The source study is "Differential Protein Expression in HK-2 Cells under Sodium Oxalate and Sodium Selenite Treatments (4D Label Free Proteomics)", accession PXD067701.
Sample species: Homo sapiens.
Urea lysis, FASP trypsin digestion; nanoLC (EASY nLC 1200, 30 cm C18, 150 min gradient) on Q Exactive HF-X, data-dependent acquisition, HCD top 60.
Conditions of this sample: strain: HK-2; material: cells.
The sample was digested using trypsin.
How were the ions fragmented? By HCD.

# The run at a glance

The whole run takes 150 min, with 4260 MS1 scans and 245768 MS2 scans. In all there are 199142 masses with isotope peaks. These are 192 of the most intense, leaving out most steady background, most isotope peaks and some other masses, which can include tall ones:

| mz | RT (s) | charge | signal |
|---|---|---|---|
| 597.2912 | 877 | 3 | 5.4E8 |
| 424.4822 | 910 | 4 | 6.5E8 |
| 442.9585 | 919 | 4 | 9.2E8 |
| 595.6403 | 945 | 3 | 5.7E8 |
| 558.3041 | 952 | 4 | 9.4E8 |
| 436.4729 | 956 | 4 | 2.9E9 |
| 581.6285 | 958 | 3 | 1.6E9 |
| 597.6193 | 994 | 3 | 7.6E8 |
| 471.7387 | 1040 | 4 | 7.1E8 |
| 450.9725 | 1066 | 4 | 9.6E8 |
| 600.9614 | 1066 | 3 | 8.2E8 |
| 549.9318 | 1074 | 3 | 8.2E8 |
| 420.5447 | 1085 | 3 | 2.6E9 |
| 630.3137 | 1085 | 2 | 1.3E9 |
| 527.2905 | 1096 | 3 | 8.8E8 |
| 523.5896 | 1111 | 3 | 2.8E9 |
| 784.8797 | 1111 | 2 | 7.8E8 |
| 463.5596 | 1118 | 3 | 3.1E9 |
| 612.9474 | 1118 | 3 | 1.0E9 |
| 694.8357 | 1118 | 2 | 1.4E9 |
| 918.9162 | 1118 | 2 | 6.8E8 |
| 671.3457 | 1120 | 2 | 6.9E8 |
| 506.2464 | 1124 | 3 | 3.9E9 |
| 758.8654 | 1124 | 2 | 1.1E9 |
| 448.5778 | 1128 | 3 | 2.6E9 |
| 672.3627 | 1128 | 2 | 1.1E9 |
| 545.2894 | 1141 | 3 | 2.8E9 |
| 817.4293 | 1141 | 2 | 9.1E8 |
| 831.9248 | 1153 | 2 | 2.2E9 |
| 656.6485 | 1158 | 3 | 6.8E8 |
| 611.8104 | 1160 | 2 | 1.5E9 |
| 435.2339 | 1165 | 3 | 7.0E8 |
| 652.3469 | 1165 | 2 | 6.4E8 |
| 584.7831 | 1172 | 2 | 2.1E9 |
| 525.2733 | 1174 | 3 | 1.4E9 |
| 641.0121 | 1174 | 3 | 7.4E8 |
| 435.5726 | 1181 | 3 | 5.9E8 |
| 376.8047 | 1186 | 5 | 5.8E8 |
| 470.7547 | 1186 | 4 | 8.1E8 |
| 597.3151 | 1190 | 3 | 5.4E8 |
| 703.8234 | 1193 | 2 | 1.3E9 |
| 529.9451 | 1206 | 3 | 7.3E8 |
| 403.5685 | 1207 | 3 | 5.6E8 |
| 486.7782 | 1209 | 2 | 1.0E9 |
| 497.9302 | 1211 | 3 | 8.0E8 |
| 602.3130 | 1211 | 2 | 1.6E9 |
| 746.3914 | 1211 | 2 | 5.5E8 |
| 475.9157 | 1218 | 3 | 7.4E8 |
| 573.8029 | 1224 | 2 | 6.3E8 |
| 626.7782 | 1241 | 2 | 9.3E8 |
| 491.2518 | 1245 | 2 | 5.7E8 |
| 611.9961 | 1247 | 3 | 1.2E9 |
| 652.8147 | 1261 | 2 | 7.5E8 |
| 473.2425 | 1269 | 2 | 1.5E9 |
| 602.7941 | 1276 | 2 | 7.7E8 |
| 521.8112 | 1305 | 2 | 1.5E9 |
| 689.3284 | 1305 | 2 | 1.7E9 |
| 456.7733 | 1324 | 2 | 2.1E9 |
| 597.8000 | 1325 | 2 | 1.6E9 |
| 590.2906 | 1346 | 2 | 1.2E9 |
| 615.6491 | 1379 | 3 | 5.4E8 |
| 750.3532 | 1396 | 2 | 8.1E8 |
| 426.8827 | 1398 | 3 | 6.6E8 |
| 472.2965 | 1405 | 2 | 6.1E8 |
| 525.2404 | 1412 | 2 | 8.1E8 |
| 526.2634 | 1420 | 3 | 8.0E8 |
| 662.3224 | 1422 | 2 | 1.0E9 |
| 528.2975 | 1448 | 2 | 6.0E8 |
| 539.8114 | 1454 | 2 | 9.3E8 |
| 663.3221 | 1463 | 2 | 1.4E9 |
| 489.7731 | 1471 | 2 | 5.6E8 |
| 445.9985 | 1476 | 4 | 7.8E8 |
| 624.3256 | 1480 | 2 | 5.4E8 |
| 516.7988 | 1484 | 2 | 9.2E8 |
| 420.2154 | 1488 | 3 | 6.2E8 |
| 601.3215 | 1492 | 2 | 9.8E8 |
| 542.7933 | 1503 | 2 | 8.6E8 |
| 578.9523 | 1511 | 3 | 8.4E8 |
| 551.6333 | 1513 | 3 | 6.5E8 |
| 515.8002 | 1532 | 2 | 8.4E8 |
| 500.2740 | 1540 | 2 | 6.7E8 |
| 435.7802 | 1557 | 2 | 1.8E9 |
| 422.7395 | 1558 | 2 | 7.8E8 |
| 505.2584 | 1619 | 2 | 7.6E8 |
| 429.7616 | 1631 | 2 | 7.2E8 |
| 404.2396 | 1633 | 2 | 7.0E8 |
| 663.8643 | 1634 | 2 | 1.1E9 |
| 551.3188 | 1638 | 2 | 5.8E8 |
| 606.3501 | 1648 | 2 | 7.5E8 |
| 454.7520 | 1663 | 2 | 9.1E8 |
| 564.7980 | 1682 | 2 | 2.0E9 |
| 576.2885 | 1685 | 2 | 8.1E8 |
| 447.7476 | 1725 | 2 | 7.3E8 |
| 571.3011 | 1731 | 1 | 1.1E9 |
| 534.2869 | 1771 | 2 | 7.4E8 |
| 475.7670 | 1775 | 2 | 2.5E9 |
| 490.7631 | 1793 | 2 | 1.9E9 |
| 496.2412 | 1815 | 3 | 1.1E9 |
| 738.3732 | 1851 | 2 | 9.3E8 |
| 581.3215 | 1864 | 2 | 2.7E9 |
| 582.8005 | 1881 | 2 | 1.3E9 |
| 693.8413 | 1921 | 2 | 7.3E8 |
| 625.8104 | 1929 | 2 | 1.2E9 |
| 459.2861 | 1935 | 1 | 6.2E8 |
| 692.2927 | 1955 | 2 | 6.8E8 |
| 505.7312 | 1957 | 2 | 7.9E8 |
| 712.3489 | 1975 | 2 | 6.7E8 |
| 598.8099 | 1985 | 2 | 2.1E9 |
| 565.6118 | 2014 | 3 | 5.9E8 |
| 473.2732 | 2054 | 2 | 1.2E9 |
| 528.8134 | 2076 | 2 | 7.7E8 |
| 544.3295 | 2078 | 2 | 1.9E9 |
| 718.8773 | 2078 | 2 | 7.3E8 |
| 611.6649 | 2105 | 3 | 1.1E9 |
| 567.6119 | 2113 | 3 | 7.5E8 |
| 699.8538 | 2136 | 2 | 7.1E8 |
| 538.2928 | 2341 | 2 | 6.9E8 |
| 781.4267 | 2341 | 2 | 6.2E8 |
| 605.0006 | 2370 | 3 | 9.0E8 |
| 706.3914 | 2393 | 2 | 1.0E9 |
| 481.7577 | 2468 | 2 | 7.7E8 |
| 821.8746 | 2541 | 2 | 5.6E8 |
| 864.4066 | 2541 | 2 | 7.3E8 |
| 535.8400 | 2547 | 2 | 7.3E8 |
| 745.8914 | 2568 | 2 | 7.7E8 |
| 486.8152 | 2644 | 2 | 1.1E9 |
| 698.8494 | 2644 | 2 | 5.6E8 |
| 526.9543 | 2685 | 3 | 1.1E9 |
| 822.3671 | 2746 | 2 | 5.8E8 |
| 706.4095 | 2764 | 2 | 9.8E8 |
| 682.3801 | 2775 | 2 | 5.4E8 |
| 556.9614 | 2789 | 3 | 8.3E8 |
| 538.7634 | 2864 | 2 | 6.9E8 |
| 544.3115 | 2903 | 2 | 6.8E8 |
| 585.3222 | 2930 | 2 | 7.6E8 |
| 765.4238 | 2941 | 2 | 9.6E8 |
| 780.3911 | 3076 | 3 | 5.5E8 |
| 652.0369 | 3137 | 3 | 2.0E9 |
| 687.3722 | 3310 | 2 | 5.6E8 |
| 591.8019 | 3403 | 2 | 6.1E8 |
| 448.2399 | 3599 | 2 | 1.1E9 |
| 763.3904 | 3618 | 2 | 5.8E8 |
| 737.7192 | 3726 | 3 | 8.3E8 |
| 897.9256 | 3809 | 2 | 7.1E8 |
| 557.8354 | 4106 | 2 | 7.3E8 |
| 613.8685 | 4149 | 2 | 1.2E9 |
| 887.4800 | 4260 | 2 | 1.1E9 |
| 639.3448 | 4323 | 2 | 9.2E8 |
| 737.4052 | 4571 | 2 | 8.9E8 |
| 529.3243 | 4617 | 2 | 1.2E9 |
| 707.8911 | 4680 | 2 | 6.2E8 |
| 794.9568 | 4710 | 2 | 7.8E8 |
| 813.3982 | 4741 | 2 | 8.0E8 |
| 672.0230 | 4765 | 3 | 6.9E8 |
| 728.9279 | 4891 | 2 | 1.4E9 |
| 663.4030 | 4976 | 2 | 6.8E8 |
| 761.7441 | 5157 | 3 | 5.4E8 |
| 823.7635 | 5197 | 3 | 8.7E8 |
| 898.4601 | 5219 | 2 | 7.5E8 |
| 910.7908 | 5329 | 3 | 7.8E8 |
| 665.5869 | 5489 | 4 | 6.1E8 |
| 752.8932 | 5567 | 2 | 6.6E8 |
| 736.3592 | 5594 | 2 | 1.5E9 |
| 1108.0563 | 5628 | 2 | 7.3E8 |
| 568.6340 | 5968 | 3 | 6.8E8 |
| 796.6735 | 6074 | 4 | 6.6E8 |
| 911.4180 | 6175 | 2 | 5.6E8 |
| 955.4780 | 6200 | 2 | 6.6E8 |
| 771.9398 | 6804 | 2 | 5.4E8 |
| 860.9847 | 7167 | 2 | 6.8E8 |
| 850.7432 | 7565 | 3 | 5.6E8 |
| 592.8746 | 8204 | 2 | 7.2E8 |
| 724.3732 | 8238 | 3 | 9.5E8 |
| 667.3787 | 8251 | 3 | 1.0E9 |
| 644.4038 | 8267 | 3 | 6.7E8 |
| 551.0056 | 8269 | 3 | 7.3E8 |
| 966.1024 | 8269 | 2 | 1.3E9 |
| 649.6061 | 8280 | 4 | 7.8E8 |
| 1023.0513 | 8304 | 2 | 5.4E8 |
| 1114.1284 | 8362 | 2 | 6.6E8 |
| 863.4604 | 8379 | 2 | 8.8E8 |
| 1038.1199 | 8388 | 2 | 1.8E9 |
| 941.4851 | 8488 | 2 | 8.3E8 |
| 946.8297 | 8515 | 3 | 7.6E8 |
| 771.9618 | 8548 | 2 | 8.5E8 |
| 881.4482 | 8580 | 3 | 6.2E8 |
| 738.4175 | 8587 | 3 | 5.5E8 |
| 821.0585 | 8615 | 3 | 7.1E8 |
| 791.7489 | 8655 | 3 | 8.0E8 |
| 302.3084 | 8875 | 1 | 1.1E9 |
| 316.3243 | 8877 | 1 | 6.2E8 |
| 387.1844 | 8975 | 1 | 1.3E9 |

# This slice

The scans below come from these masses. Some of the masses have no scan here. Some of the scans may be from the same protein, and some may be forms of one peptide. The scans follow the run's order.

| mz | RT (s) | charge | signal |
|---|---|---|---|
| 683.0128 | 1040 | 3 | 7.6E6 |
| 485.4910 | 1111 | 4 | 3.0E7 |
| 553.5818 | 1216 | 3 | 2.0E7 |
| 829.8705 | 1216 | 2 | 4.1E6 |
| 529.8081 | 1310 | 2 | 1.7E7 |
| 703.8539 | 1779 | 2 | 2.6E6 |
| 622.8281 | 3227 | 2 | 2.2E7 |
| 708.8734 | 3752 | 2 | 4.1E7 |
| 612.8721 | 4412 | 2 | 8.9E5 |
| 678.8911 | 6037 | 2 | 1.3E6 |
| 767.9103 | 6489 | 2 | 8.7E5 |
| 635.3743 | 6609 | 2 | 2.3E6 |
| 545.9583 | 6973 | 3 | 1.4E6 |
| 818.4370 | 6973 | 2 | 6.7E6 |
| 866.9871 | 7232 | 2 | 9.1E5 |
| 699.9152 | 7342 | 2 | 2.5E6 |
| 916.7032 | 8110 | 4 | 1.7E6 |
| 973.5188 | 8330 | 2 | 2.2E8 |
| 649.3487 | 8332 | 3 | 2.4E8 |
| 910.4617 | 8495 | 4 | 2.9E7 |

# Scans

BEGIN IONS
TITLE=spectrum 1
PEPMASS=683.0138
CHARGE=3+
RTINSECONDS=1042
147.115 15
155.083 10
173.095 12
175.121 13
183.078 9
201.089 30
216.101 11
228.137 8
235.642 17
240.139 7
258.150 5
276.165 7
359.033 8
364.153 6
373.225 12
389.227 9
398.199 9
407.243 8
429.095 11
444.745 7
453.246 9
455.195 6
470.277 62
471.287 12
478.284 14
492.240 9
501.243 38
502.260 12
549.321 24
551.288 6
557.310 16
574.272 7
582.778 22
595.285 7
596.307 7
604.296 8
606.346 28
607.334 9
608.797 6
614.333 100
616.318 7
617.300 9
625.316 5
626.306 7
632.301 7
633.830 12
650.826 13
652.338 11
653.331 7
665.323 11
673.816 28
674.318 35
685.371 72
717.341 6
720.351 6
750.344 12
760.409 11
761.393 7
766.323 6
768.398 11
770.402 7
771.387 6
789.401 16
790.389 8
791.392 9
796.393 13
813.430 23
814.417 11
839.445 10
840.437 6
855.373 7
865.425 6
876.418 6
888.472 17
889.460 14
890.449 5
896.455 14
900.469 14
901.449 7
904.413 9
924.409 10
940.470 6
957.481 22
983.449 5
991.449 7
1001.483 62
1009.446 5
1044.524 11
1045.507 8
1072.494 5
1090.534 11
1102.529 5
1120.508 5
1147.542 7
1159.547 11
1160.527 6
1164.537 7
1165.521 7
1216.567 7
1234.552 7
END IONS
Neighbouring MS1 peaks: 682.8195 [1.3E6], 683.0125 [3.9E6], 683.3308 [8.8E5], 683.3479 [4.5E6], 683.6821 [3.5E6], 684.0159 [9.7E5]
Plausible peptides: {"GLVHAAGPGQDSGSQAGSPPTR": "99%"}
Source protein: Mitochondrial potassium channel (CCDC51, Q96ER9)
Assignments: 614.333 y6 | 685.371 y7 | 470.277 y4 | 606.346 b7 | 549.321 b6 | 813.430 y8 | 957.481 y10 | 235.642 y4++ | 888.472 b10 | 557.310 y5 | 478.284 b5 | 900.469 y9 | 796.393 y8-NH3 | 175.121 y1 | 502.260 b11++ | 373.225 y3 | 1044.524 y11 | 216.101 internal-SQ | 1159.547 y12 | 1090.534 b12 | 760.409 b9 | 155.083 internal-GP | 389.227 b4-H2O | 453.246 y4-NH3 | 407.243 b4 | 626.306 y20+++ | 596.307 y6-H2O | 276.165 y2 | 1147.542 b13 | 574.272 b13++ | 444.745 b10++ | 1216.567 b14-H2O | 717.341 b16++ | 608.797 b14-H2O++ | 940.470 y10-NH3

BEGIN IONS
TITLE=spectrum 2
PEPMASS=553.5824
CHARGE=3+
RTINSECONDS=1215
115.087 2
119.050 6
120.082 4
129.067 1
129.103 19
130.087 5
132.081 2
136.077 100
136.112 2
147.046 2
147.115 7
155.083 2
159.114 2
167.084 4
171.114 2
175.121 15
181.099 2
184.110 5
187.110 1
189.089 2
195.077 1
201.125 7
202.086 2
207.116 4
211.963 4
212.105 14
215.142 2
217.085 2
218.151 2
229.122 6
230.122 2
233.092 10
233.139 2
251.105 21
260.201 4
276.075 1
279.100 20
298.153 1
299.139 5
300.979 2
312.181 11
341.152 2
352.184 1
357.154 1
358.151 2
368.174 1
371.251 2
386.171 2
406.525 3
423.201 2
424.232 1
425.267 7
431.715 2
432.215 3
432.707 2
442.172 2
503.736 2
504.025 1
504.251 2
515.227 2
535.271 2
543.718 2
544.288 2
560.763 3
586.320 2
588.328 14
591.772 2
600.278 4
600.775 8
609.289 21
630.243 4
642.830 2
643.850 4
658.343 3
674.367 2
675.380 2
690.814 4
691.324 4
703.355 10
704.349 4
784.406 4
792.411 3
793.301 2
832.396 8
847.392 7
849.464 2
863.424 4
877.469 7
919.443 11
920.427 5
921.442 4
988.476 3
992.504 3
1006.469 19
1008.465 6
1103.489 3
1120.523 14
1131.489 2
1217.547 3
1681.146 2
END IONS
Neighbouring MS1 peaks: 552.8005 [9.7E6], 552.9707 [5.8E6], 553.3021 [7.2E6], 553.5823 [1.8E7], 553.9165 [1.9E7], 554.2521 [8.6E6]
Plausible peptides: {"YDYPNSSEDYIHR": "99%"}
Source protein: Probable ATP-dependent RNA helicase DDX5 (DDX5, P17844)
Assignments: 136.077 immonium Y | 609.289 y10++ | 251.105 a2 | 279.100 b2 | 1006.469 y8 | 175.121 y1 | 588.328 y4 | 212.105 internal-PN | 1120.523 y9 | 312.181 y2 | 919.443 y7 | 703.355 y5 | 832.396 y6 | 600.775 y10-NH3++ | 425.267 y3 | 299.139 internal-PNS | 184.110 internal-PN-CO | 600.278 y10-H2O++ | 630.243 internal-PNSSED | 690.814 y11++ | 1103.489 y9-NH3 | 1217.547 y10 | 406.525 y10+++ | 988.476 y8-H2O | 560.763 y9++ | 217.085 internal-SE | 202.086 internal-NS | 503.736 y8++ | 442.172 b3 | 189.089 internal-SE-CO | 386.171 internal-PNSS | 352.184 y5++

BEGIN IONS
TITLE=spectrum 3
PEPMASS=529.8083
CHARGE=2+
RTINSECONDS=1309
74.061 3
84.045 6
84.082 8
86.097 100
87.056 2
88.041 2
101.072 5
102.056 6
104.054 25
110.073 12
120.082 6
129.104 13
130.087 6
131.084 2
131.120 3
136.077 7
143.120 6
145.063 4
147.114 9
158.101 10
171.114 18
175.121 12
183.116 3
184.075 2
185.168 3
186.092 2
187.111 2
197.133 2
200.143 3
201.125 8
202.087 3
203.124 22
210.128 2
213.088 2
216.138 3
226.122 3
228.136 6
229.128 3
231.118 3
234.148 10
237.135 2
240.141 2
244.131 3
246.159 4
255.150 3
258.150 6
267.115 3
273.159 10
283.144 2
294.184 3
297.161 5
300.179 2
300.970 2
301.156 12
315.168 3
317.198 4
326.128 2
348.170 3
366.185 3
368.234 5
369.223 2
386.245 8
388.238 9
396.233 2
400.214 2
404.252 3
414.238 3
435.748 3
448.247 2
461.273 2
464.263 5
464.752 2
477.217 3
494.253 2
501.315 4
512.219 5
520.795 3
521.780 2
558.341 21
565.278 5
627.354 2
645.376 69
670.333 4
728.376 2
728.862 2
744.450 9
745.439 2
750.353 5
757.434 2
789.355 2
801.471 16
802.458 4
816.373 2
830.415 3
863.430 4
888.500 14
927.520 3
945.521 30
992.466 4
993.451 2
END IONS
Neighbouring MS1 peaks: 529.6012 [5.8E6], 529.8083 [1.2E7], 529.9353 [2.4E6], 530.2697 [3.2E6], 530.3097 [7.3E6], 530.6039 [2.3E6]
Plausible peptides: {"IGSGVSGLAAAR": "99%"}
Source protein: Lysine-specific histone demethylase 1A (KDM1A, O60341)
Assignments: 86.097 immonium L/I | 645.376 y7 | 945.521 y11 | 558.341 y6 | 171.114 b2 | 801.471 y9 | 888.500 y10 | 175.121 y1 | 301.156 internal-GSGV | 744.450 y8 | 388.238 y4 | 386.245 a5 | 143.120 a2 | 258.150 b3 | 297.161 b4-H2O | 464.263 y11-H2O++ | 145.063 internal-GS | 501.315 y5 | 317.198 y3 | 246.159 y2 | 315.168 b4 | 520.795 precursor-H2O++ | 226.122 internal-SGV-H2O | 244.131 internal-SGV | 414.238 b5 | 229.128 y2-NH3 | 927.520 y11-H2O | 435.748 y10-H2O++ | 240.141 b3-H2O | 187.111 internal-VS | 464.752 y11-NH3++ | 396.233 b5-H2O | 627.354 y7-H2O

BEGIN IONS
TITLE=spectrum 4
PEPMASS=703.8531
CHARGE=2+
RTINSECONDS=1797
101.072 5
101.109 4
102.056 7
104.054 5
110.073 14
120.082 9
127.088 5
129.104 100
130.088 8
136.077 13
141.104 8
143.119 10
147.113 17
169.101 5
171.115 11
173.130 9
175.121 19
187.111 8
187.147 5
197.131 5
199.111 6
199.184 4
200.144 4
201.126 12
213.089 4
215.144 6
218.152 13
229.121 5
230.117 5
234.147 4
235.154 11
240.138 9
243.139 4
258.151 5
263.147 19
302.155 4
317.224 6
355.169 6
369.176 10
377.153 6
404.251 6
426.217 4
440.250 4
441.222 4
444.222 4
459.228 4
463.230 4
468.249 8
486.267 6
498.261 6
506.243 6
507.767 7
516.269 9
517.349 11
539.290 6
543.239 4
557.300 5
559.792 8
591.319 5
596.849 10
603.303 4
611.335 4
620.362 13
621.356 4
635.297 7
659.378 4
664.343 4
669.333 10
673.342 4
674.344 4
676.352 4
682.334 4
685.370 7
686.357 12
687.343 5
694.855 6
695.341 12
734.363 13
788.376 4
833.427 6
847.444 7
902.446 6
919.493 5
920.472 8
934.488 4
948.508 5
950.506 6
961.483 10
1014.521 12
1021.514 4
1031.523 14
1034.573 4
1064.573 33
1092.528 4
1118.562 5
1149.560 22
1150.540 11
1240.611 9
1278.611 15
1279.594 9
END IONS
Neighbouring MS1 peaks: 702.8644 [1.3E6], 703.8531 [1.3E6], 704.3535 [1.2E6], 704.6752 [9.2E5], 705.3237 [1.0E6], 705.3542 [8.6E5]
Plausible peptides: {"KEGMNIVEAMER": "90%"}
Source protein: Peptidyl-prolyl cis-trans isomerase A (PPIA, P62937)
Assignments: 1149.560 y10 | 175.121 y1 | 1278.611 y11 | 734.363 y6 | 695.341 precursor-NH3++ | 961.483 y8 | 240.138 b2-H2O | 847.444 y7 | 635.297 y5 | 102.056 immonium E | 694.855 precursor-H2O++ | 506.243 y4 | 258.151 b2 | 104.054 immonium M | 101.109 a1 | 673.342 b6 | 1092.528 y9 | 543.239 b5-NH3

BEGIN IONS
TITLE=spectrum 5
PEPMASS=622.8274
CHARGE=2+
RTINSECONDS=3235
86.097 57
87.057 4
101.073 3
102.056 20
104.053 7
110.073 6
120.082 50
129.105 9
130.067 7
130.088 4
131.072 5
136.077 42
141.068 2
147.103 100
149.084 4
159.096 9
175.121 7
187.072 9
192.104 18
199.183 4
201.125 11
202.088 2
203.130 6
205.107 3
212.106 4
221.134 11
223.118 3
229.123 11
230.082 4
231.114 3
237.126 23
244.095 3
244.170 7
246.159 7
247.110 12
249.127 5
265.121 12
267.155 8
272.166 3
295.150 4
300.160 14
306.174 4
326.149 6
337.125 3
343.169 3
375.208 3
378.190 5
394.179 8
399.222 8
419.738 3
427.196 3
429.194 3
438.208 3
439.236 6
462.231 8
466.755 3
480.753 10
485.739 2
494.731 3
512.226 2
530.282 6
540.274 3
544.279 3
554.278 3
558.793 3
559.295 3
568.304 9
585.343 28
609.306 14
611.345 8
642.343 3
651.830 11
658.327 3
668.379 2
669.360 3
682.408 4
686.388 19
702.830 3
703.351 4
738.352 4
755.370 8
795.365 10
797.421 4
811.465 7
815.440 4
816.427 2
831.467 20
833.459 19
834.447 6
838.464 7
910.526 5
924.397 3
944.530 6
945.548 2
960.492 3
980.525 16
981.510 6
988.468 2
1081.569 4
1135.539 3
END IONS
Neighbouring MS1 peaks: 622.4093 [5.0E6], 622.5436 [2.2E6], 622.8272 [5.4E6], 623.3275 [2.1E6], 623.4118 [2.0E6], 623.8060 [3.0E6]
Plausible peptides: {"YTFFTPNNIK": "99%"}
Source protein: Probable ATP-dependent RNA helicase DDX5 (DDX5, P17844)
Assignments: 86.097 immonium L/I | 120.082 immonium F | 136.077 immonium Y | 585.343 y5 | 237.126 a2 | 833.459 y7 | 686.388 y6 | 980.525 y8 | 247.110 b2-H2O | 265.121 b2 | 568.304 y5-NH3 | 394.179 b3-H2O | 326.149 internal-PNN | 439.236 internal-PNNI | 815.440 y7-H2O | 130.088 y1-NH3 | 1081.569 y9 | 87.057 immonium N | 669.360 y6-NH3 | 427.196 internal-TPNN | 668.379 y6-H2O | 816.427 y7-NH3

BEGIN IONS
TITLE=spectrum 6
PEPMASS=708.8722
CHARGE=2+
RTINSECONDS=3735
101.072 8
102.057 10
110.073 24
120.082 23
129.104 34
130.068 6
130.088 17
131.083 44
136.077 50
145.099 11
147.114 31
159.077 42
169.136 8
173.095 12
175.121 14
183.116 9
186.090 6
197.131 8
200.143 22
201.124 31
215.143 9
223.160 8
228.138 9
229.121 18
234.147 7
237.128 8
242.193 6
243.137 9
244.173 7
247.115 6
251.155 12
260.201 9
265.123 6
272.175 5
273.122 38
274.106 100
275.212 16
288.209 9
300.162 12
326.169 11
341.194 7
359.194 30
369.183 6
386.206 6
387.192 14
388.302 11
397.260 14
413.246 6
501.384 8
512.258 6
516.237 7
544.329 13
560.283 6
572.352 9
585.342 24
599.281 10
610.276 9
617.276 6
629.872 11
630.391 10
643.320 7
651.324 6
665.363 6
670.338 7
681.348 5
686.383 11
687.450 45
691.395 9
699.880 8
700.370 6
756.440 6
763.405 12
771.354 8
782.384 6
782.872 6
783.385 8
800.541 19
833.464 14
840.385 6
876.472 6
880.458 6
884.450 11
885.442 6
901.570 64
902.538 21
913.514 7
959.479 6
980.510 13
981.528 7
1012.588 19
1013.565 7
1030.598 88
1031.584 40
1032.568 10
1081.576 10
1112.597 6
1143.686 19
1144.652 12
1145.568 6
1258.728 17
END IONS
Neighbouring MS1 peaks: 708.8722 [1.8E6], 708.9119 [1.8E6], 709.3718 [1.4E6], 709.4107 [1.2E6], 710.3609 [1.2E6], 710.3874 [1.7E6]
Compared with scan 5, the neutral mass is about 172.09 Da heavier. Recurring here: scan 5's y5, y6, y7, y8 and y9.
Plausible peptides: {"TAYTFFTPNNIK": "90%"}
Source protein: Probable ATP-dependent RNA helicase DDX5 (DDX5, P17844)
Assignments: 136.077 immonium Y | 129.104 y1-H2O | 147.114 y1 | 585.342 y5 | 120.082 immonium F | 130.088 y1-NH3 | 833.464 y7 | 980.510 y8 | 173.095 b2 | 686.383 y6 | 145.099 a2 | 1081.576 y9 | 260.201 y2

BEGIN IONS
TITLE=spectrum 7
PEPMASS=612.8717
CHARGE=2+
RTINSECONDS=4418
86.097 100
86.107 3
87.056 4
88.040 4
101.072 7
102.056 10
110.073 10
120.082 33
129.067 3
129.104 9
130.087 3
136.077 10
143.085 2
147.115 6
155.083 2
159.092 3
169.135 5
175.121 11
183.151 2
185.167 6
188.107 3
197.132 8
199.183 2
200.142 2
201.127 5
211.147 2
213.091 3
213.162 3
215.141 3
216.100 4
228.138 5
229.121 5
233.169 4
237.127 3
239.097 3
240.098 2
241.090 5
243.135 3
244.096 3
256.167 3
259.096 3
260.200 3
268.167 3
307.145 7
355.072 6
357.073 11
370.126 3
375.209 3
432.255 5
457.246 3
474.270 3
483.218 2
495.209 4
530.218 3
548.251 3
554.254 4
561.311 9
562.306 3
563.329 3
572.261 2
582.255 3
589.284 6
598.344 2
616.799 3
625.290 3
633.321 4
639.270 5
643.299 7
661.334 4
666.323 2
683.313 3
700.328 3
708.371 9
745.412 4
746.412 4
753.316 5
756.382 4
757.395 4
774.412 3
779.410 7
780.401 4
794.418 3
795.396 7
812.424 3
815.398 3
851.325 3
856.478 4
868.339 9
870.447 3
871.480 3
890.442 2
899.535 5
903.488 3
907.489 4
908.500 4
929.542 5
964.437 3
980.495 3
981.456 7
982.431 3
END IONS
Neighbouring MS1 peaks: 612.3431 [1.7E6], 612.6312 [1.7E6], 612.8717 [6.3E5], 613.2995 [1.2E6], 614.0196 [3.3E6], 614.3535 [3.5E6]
Plausible peptides: {"VPVALAEGLDIK": "45%"}
Source protein: Lysine-specific histone demethylase 1A (KDM1A, O60341), if the peptide is right
Assignments: 86.097 immonium L/I | 102.056 immonium E | 129.104 y1-H2O | 197.132 b2 | 147.115 y1 | 929.542 y9 | 169.135 a2 | 88.040 immonium D | 745.412 y7 | 268.167 internal-PVA | 563.329 y11++ | 130.087 y1-NH3 | 256.167 internal-ALA | 260.200 y2

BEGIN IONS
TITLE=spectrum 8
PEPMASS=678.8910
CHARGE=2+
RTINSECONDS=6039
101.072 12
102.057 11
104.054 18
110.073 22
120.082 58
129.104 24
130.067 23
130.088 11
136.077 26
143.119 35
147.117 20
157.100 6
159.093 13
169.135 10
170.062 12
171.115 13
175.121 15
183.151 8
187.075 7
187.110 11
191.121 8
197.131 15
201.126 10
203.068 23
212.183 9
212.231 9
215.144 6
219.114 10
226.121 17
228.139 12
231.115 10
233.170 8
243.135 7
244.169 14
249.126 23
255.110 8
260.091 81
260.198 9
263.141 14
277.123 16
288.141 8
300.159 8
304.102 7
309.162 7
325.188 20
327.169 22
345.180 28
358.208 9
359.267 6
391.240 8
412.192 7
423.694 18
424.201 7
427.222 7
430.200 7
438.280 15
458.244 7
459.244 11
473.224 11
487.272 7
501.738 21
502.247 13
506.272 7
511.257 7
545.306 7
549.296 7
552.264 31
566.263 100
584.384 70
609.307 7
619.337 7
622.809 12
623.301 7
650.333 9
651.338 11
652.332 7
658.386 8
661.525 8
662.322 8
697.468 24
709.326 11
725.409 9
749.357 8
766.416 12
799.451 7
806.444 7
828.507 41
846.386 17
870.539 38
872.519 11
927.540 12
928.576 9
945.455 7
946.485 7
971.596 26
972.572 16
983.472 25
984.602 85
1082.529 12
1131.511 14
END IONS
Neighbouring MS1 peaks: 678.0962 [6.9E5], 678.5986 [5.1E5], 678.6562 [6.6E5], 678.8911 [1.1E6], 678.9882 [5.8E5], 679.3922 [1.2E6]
Plausible peptides: {"SDGIGVMLPQVLK": "99%"}
Source protein: DNA mismatch repair protein Msh6 (MSH6, P52701)
Assignments: 984.602 y9 | 260.091 b3 | 584.384 y5 | 828.507 y7 | 129.104 y1-H2O | 697.468 y6 | 203.068 b2 | 325.188 internal-PQV | 147.117 y1 | 104.054 immonium M | 228.139 internal-GIG | 101.072 immonium Q | 130.088 y1-NH3 | 260.198 y2 | 288.141 internal-GVM | 412.192 b5-H2O | 511.257 b6-H2O | 430.200 b5 | 359.267 y3

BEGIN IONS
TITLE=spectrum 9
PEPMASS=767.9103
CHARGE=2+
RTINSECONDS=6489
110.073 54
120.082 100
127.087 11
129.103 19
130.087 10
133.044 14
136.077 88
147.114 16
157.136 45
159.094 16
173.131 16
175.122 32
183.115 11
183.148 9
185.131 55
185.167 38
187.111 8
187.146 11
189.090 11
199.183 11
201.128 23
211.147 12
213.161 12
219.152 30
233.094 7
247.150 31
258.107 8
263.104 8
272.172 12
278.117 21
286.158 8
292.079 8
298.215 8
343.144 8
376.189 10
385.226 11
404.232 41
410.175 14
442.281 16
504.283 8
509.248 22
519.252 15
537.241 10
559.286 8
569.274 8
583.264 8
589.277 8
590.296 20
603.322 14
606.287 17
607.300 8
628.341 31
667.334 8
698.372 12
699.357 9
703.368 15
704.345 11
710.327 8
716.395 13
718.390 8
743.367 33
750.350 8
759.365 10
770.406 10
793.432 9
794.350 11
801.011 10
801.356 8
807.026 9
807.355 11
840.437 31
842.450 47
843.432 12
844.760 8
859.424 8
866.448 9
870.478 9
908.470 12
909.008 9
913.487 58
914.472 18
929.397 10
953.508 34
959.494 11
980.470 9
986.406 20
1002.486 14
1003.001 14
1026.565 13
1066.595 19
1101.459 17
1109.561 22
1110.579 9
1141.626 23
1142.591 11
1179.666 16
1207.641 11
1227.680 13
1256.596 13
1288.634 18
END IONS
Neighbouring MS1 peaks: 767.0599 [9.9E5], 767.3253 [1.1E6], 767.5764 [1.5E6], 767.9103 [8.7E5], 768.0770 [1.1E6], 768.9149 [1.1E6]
Plausible peptides: {"VFFDIAVDGEPLGR": "99%"}
Source protein: Peptidyl-prolyl cis-trans isomerase A (PPIA, P62937)
Assignments: 120.082 immonium F | 913.487 y9 | 842.450 y8 | 743.367 y7 | 175.122 y1 | 247.150 b2 | 628.341 y6 | 219.152 a2 | 509.248 b4 | 1288.634 y12 | 442.281 y4 | 410.175 internal-FFD | 1026.565 y10 | 376.189 internal-FDI

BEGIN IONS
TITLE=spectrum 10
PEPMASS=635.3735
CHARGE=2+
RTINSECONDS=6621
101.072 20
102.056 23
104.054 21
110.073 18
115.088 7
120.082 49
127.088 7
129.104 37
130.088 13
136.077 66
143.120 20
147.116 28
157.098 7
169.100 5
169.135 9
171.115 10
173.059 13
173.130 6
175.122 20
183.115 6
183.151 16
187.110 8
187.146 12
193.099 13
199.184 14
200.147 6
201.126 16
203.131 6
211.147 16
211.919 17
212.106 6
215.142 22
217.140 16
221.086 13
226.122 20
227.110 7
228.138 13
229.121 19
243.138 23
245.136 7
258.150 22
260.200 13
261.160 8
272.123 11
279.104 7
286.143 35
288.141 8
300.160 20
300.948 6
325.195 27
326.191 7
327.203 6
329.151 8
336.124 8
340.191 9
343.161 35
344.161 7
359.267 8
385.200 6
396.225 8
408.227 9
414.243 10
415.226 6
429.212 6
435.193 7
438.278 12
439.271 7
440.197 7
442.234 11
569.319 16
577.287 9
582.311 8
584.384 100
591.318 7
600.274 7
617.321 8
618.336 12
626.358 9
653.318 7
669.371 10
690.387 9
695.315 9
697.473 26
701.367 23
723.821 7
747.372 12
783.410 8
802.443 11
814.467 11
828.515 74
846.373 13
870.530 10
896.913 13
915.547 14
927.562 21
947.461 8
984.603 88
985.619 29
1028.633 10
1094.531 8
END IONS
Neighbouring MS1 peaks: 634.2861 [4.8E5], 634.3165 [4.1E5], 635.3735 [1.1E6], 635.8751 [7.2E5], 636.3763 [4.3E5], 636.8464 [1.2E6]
Against scan 8, the neutral mass is about 87.03 Da lighter. Recurring here: scan 8's y1, y2, y3, y5, y6, y7 and y9. Shifted by that mass: that scan's b3 to 173.059 (b2 here), b5 to 343.161 (b4 here).
Plausible peptides: {"DGIGVMLPQVLK": "99%"}
Source protein: DNA mismatch repair protein Msh6 (MSH6, P52701)
Assignments: 584.384 y5 | 984.603 y9 | 828.515 y7 | 129.104 y1-H2O | 286.143 b3 | 343.161 b4 | 147.116 y1 | 697.473 y6 | 258.150 a3 | 927.562 y8 | 104.054 immonium M | 101.072 immonium Q | 130.088 y1-NH3 | 173.059 b2 | 228.138 internal-GIG | 260.200 y2 | 438.278 internal-LPQV | 442.234 b5 | 626.358 precursor-H2O++ | 359.267 y3 | 288.141 internal-GVM | 783.410 b8

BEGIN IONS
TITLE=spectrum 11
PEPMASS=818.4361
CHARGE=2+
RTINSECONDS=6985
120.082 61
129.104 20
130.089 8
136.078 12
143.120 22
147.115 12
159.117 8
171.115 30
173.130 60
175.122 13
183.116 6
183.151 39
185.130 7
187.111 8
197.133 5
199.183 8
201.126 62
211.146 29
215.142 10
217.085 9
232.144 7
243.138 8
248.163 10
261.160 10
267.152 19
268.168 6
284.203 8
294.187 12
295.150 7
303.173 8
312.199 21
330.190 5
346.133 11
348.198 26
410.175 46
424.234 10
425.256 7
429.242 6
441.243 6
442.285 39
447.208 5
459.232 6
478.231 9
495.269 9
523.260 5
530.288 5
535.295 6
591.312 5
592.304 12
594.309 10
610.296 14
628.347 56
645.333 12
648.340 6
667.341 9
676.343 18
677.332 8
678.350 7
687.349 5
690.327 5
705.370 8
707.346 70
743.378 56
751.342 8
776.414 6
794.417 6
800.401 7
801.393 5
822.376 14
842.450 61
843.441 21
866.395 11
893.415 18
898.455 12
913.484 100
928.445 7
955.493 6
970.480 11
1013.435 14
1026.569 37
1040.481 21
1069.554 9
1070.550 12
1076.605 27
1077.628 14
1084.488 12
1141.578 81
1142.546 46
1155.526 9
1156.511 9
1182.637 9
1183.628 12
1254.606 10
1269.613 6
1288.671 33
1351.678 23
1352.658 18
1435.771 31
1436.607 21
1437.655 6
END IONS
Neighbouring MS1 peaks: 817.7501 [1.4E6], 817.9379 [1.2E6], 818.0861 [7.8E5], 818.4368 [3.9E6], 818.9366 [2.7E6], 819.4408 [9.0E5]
Compared with scan 9, this peptide measures about 101.05 Da heavier. The peaks in common include that scan's y1, y4, y6, y7, y8, y9 and y10. Moved by the same mass: that scan's b2 to 348.198 (b3 here), b4 to 610.296 (b5 here).
Plausible peptides: {"TVFFDIAVDGEPLGR": "99%"}
Source protein: Peptidyl-prolyl cis-trans isomerase A (PPIA, P62937)
Assignments: 913.484 y9 | 1141.578 y11 | 201.126 b2 | 842.450 y8 | 120.082 immonium F | 173.130 a2 | 743.378 y7 | 628.347 y6 | 410.175 internal-FFD | 183.151 internal-PL-CO | 442.285 y4 | 1026.569 y10 | 1288.671 y12 | 171.115 internal-AV | 211.146 internal-PL | 348.198 b3 | 143.120 internal-AV-CO | 267.152 internal-FF-CO | 610.296 b5 | 175.122 y1 | 495.269 b4 | 705.370 b6-H2O | 284.203 internal-IAV | 232.144 y2 | 425.256 y4-NH3 | 295.150 internal-FF | 185.130 internal-IA | 183.116 b2-H2O | 776.414 b7-H2O | 268.168 internal-PLG | 794.417 b7 | 330.190 b3-H2O | 523.260 internal-FFDI

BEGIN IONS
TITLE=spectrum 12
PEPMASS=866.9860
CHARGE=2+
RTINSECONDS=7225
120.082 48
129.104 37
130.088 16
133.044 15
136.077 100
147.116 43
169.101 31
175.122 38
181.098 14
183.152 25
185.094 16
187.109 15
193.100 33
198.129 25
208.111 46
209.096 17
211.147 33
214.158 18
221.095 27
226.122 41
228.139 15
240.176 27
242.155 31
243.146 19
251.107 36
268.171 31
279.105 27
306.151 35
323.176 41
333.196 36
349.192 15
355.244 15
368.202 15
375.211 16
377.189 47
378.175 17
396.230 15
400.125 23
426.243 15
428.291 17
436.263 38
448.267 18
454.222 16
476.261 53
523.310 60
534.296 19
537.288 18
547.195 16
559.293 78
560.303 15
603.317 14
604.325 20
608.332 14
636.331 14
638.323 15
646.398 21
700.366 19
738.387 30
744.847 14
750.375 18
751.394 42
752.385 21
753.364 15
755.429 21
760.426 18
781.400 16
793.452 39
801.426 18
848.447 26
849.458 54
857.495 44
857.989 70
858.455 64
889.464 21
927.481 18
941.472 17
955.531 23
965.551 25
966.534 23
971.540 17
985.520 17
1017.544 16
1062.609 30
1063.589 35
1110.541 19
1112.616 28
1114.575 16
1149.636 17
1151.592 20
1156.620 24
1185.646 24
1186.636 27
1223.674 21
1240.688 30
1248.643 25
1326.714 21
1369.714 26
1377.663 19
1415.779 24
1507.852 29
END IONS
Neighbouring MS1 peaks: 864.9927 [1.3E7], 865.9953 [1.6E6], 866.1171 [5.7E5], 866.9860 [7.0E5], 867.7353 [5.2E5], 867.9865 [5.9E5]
Plausible peptides: {"QPPAVQFVPPLPEWK": "99%"}
Source protein: Lysine-specific histone demethylase 1A (KDM1A, O60341)
Assignments: 559.293 y4 | 857.989 precursor-H2O++ | 849.458 b8-H2O | 476.261 b5-NH3 | 120.082 immonium F | 377.189 b4-NH3 | 208.111 b2-H2O | 147.116 y1 | 751.394 b7-NH3 | 226.122 b2 | 323.176 b3 | 129.104 y1-H2O | 333.196 y2 | 306.151 b3-NH3 | 268.171 internal-PAV | 1240.688 y10 | 1507.852 y13 | 1112.616 y9 | 198.129 a2 | 965.551 y8 | 1223.674 y10-NH3 | 604.325 b6-NH3 | 534.296 internal-PPLPE | 209.096 b2-NH3 | 130.088 y1-NH3 | 396.230 internal-PAVQ

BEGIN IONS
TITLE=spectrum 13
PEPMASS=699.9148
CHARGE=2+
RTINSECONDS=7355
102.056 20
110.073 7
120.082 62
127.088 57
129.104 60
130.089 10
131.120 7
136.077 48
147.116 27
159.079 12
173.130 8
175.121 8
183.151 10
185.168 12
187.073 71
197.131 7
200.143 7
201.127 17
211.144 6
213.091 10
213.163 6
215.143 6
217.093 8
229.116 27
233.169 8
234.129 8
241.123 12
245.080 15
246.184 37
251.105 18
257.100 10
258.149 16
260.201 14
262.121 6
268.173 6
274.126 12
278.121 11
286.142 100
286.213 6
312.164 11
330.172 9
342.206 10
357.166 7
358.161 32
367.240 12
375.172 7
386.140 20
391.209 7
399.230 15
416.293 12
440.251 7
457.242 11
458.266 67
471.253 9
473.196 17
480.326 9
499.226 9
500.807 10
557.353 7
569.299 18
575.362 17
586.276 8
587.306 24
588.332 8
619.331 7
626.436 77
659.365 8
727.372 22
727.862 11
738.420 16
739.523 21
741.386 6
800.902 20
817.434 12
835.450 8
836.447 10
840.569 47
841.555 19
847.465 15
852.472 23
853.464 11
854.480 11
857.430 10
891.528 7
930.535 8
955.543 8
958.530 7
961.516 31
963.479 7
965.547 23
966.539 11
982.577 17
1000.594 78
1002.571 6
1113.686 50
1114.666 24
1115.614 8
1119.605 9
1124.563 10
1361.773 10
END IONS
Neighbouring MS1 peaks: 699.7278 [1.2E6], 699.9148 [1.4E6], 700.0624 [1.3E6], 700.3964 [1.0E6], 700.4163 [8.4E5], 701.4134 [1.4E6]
Plausible peptides: {"DAVLC[Carbamidomethyl]TLPLGVLK": "99%"}
Source protein: Lysine-specific histone demethylase 1A (KDM1A, O60341)
Assignments: 286.142 b3 | 1000.594 y9 | 626.436 y6 | 187.073 b2 | 129.104 y1-H2O | 1113.686 y10 | 840.569 y8 | 147.116 y1 | 739.523 y7 | 258.149 a3 | 399.230 b4 | 260.201 y2 | 416.293 y4 | 367.240 internal-PLGV | 159.079 a2 | 500.807 y9++ | 130.089 y1-NH3 | 480.326 internal-PLGVL

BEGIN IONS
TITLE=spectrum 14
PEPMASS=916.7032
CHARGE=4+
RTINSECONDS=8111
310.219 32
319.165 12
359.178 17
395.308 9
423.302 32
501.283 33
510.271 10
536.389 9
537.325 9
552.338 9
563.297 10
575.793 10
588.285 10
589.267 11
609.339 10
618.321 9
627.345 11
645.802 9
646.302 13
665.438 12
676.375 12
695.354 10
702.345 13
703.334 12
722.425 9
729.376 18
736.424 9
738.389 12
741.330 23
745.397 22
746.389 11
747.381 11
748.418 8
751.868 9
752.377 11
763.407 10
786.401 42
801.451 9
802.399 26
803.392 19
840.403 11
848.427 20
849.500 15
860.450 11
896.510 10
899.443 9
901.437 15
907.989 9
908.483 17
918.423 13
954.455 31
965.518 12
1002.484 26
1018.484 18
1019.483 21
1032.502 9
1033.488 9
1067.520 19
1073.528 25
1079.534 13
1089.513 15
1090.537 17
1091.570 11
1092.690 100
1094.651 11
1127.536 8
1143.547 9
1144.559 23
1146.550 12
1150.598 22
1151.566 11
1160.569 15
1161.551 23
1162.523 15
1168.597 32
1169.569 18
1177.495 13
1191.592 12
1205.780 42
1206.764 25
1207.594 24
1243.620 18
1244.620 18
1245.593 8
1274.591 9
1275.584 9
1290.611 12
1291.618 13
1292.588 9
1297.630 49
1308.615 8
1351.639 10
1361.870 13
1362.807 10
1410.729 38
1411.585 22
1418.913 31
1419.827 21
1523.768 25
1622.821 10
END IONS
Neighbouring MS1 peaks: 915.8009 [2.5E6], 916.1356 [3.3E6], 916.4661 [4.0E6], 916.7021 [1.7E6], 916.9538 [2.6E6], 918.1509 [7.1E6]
Plausible peptides: {"HTGPGILSMANAGPNTNGSQFFIC[Carbamidomethyl]TAK[Carbamyl]TEWLDGK": "40%"}
Source protein: Peptidyl-prolyl cis-trans isomerase A (PPIA, P62937), if the peptide is right
Assignments: 1002.484 y8-NH3 | 1073.528 y9-NH3 | 1207.594 b13 | 745.397 b8-H2O | 848.427 y7 | 1018.484 b21-NH3++ | 1090.537 y9 | 1079.534 b11 | 319.165 y3 | 676.375 b7 | 1191.592 y10 | 747.381 y6 | 752.377 b16-NH3++ iso1 | 1351.639 y11 | 763.407 b8 | 575.793 b12++ | 563.297 b6 | 510.271 y8++ | 618.321 y5 | 751.868 b16-NH3++

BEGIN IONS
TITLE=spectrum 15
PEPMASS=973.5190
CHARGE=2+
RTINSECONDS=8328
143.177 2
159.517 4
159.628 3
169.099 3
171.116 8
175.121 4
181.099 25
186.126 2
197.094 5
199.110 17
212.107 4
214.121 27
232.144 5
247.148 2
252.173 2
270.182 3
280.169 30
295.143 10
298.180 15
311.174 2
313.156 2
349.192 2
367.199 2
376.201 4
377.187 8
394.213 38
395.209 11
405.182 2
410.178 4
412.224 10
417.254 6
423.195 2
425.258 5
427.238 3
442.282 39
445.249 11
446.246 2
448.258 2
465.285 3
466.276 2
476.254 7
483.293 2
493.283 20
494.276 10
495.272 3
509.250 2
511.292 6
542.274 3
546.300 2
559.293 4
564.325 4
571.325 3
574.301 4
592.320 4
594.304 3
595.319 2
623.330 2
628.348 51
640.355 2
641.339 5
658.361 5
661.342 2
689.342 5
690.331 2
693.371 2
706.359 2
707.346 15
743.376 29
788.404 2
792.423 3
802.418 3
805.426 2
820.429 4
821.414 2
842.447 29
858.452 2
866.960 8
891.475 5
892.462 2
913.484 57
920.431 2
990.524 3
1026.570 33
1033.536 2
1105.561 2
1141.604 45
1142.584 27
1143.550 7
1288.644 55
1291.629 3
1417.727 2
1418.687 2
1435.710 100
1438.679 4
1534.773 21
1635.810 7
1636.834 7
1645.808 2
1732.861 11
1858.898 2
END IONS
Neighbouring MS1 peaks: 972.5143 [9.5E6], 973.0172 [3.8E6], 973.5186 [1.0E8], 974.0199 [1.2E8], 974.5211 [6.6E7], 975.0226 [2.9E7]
Compared with scan 11, this peptide measures about 310.17 Da heavier. The peaks in common include scan 11's y2, y4, y6, y7, y8, y9, y10 and y11. Shifted by that mass: that scan's b2 to 511.292 (b5 here), b3 to 658.361 (b6 here), b4 to 805.426 (b7 here).
Plausible peptides: {"VNPTVFFDIAVDGEPLGR": "99%"}
Source protein: Peptidyl-prolyl cis-trans isomerase A (PPIA, P62937)
Assignments: 913.484 y9 | 628.348 y6 | 1141.604 y11 | 442.282 y4 | 394.213 b4-H2O | 1026.570 y10 | 280.169 internal-PTV-H2O | 842.447 y8 | 743.376 y7 | 214.121 b2 | 181.099 internal-PT-H2O | 493.283 b5-H2O | 199.110 internal-PT | 707.346 internal-PTVFFD | 298.180 internal-PTV | 445.249 internal-PTVF | 412.224 b4 | 295.143 internal-NPT-H2O | 866.960 y16++ | 171.116 internal-AV | 511.292 b5 | 641.339 b6-NH3 | 658.361 b6 | 197.094 b2-NH3 | 232.144 y2 | 425.258 y4-NH3 | 175.121 y1 | 410.178 internal-FFD | 212.107 internal-NP | 592.320 internal-PTVFF | 571.325 y5 | 247.148 internal-VF | 186.126 a2 | 805.426 b7 | 640.355 b6-H2O | 858.452 y16-NH3++ | 311.174 b3 | 313.156 internal-NPT | 788.404 b7-NH3 | 1417.727 y13-H2O | 1033.536 b9

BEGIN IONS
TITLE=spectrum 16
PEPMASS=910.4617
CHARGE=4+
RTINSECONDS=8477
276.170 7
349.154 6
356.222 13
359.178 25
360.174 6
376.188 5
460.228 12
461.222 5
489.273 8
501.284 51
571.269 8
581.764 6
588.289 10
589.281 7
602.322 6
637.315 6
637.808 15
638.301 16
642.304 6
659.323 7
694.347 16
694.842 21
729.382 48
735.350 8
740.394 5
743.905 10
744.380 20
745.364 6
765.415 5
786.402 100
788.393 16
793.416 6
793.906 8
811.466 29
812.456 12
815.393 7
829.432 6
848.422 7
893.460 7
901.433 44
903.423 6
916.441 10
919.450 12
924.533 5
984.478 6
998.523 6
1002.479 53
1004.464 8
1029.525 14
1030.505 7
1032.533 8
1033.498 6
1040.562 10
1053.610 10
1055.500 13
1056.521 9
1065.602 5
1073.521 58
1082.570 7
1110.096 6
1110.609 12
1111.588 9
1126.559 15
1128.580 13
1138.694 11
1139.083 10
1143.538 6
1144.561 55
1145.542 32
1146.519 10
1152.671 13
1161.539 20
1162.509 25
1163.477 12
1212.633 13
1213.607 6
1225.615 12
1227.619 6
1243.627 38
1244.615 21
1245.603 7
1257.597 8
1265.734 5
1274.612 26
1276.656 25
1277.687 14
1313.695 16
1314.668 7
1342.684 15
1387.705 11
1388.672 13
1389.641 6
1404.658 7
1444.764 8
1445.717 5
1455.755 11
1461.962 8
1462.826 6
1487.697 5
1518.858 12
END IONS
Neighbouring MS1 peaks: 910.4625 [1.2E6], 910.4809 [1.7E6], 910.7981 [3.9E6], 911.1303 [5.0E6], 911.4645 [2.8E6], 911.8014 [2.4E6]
Plausible peptides: {"SAAHPGLVEPADGAMPSFLLEQGSMILALSDTEQR": "60%"}
Source protein: Mitochondrial potassium channel (CCDC51, Q96ER9), if the peptide is right
Assignments: 901.433 y8-H2O | 1276.656 y11 | 1128.580 y10-NH3 | 919.450 y8 | 460.228 y8++ | 1032.533 y9 | 1404.658 b15 | 1213.607 precursor+++ | 637.315 b14++

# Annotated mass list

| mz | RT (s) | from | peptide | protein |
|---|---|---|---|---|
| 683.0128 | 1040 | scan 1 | GLVHAAGPGQDSGSQAGSPPTR | CCDC51 |
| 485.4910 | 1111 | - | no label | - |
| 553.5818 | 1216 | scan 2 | YDYPNSSEDYIHR | DDX5 |
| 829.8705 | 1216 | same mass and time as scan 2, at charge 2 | YDYPNSSEDYIHR | DDX5 |
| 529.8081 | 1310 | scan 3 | IGSGVSGLAAAR | KDM1A |
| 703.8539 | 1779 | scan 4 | KEGMNIVEAMER | PPIA |
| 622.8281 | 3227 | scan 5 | YTFFTPNNIK | DDX5 |
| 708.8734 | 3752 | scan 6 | TAYTFFTPNNIK | DDX5 |
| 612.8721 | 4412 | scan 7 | VPVALAEGLDIK (only a guess) | KDM1A, if the peptide is right |
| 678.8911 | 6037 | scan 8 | SDGIGVMLPQVLK | MSH6 |
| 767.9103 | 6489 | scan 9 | VFFDIAVDGEPLGR | PPIA |
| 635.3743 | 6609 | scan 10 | DGIGVMLPQVLK | MSH6 |
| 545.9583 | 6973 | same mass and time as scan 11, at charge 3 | TVFFDIAVDGEPLGR | PPIA |
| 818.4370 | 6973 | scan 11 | TVFFDIAVDGEPLGR | PPIA |
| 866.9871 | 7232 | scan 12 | QPPAVQFVPPLPEWK | KDM1A |
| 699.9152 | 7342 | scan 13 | DAVLC[Carbamidomethyl]TLPLGVLK | KDM1A |
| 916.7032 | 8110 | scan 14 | HTGPGILSMANAGPNTNGSQFFIC[Carbamidomethyl]TAK[Carbamyl]TEWLDGK (only a guess) | PPIA, if the peptide is right |
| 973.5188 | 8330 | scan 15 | VNPTVFFDIAVDGEPLGR | PPIA |
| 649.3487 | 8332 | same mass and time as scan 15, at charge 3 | VNPTVFFDIAVDGEPLGR | PPIA |
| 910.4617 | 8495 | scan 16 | SAAHPGLVEPADGAMPSFLLEQGSMILALSDTEQR (uncertain) | CCDC51, if the peptide is right |

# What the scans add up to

- Scans 2, 5 and 6: 3 peptides of Probable ATP-dependent RNA helicase DDX5 (DDX5, P17844). These scans cover residues 416-428 and 440-451 of its 614 residues.
- Scans 3, 12 and 13: 3 peptides of Lysine-specific histone demethylase 1A (KDM1A, O60341). These scans cover residues 284-295, 619-631 and 633-647 of its 852 residues. Scan 7 may belong here too.
- Scans 4, 9, 11 and 15: 4 peptides of Peptidyl-prolyl cis-trans isomerase A (PPIA, P62937). These scans cover residues 2-19 and 133-144 of its 165 residues. Scan 14 may belong here too.
- Scans 8 and 10: 2 peptides of DNA mismatch repair protein Msh6 (MSH6, P52701). These scans cover residues 648-660 of its 1360 residues.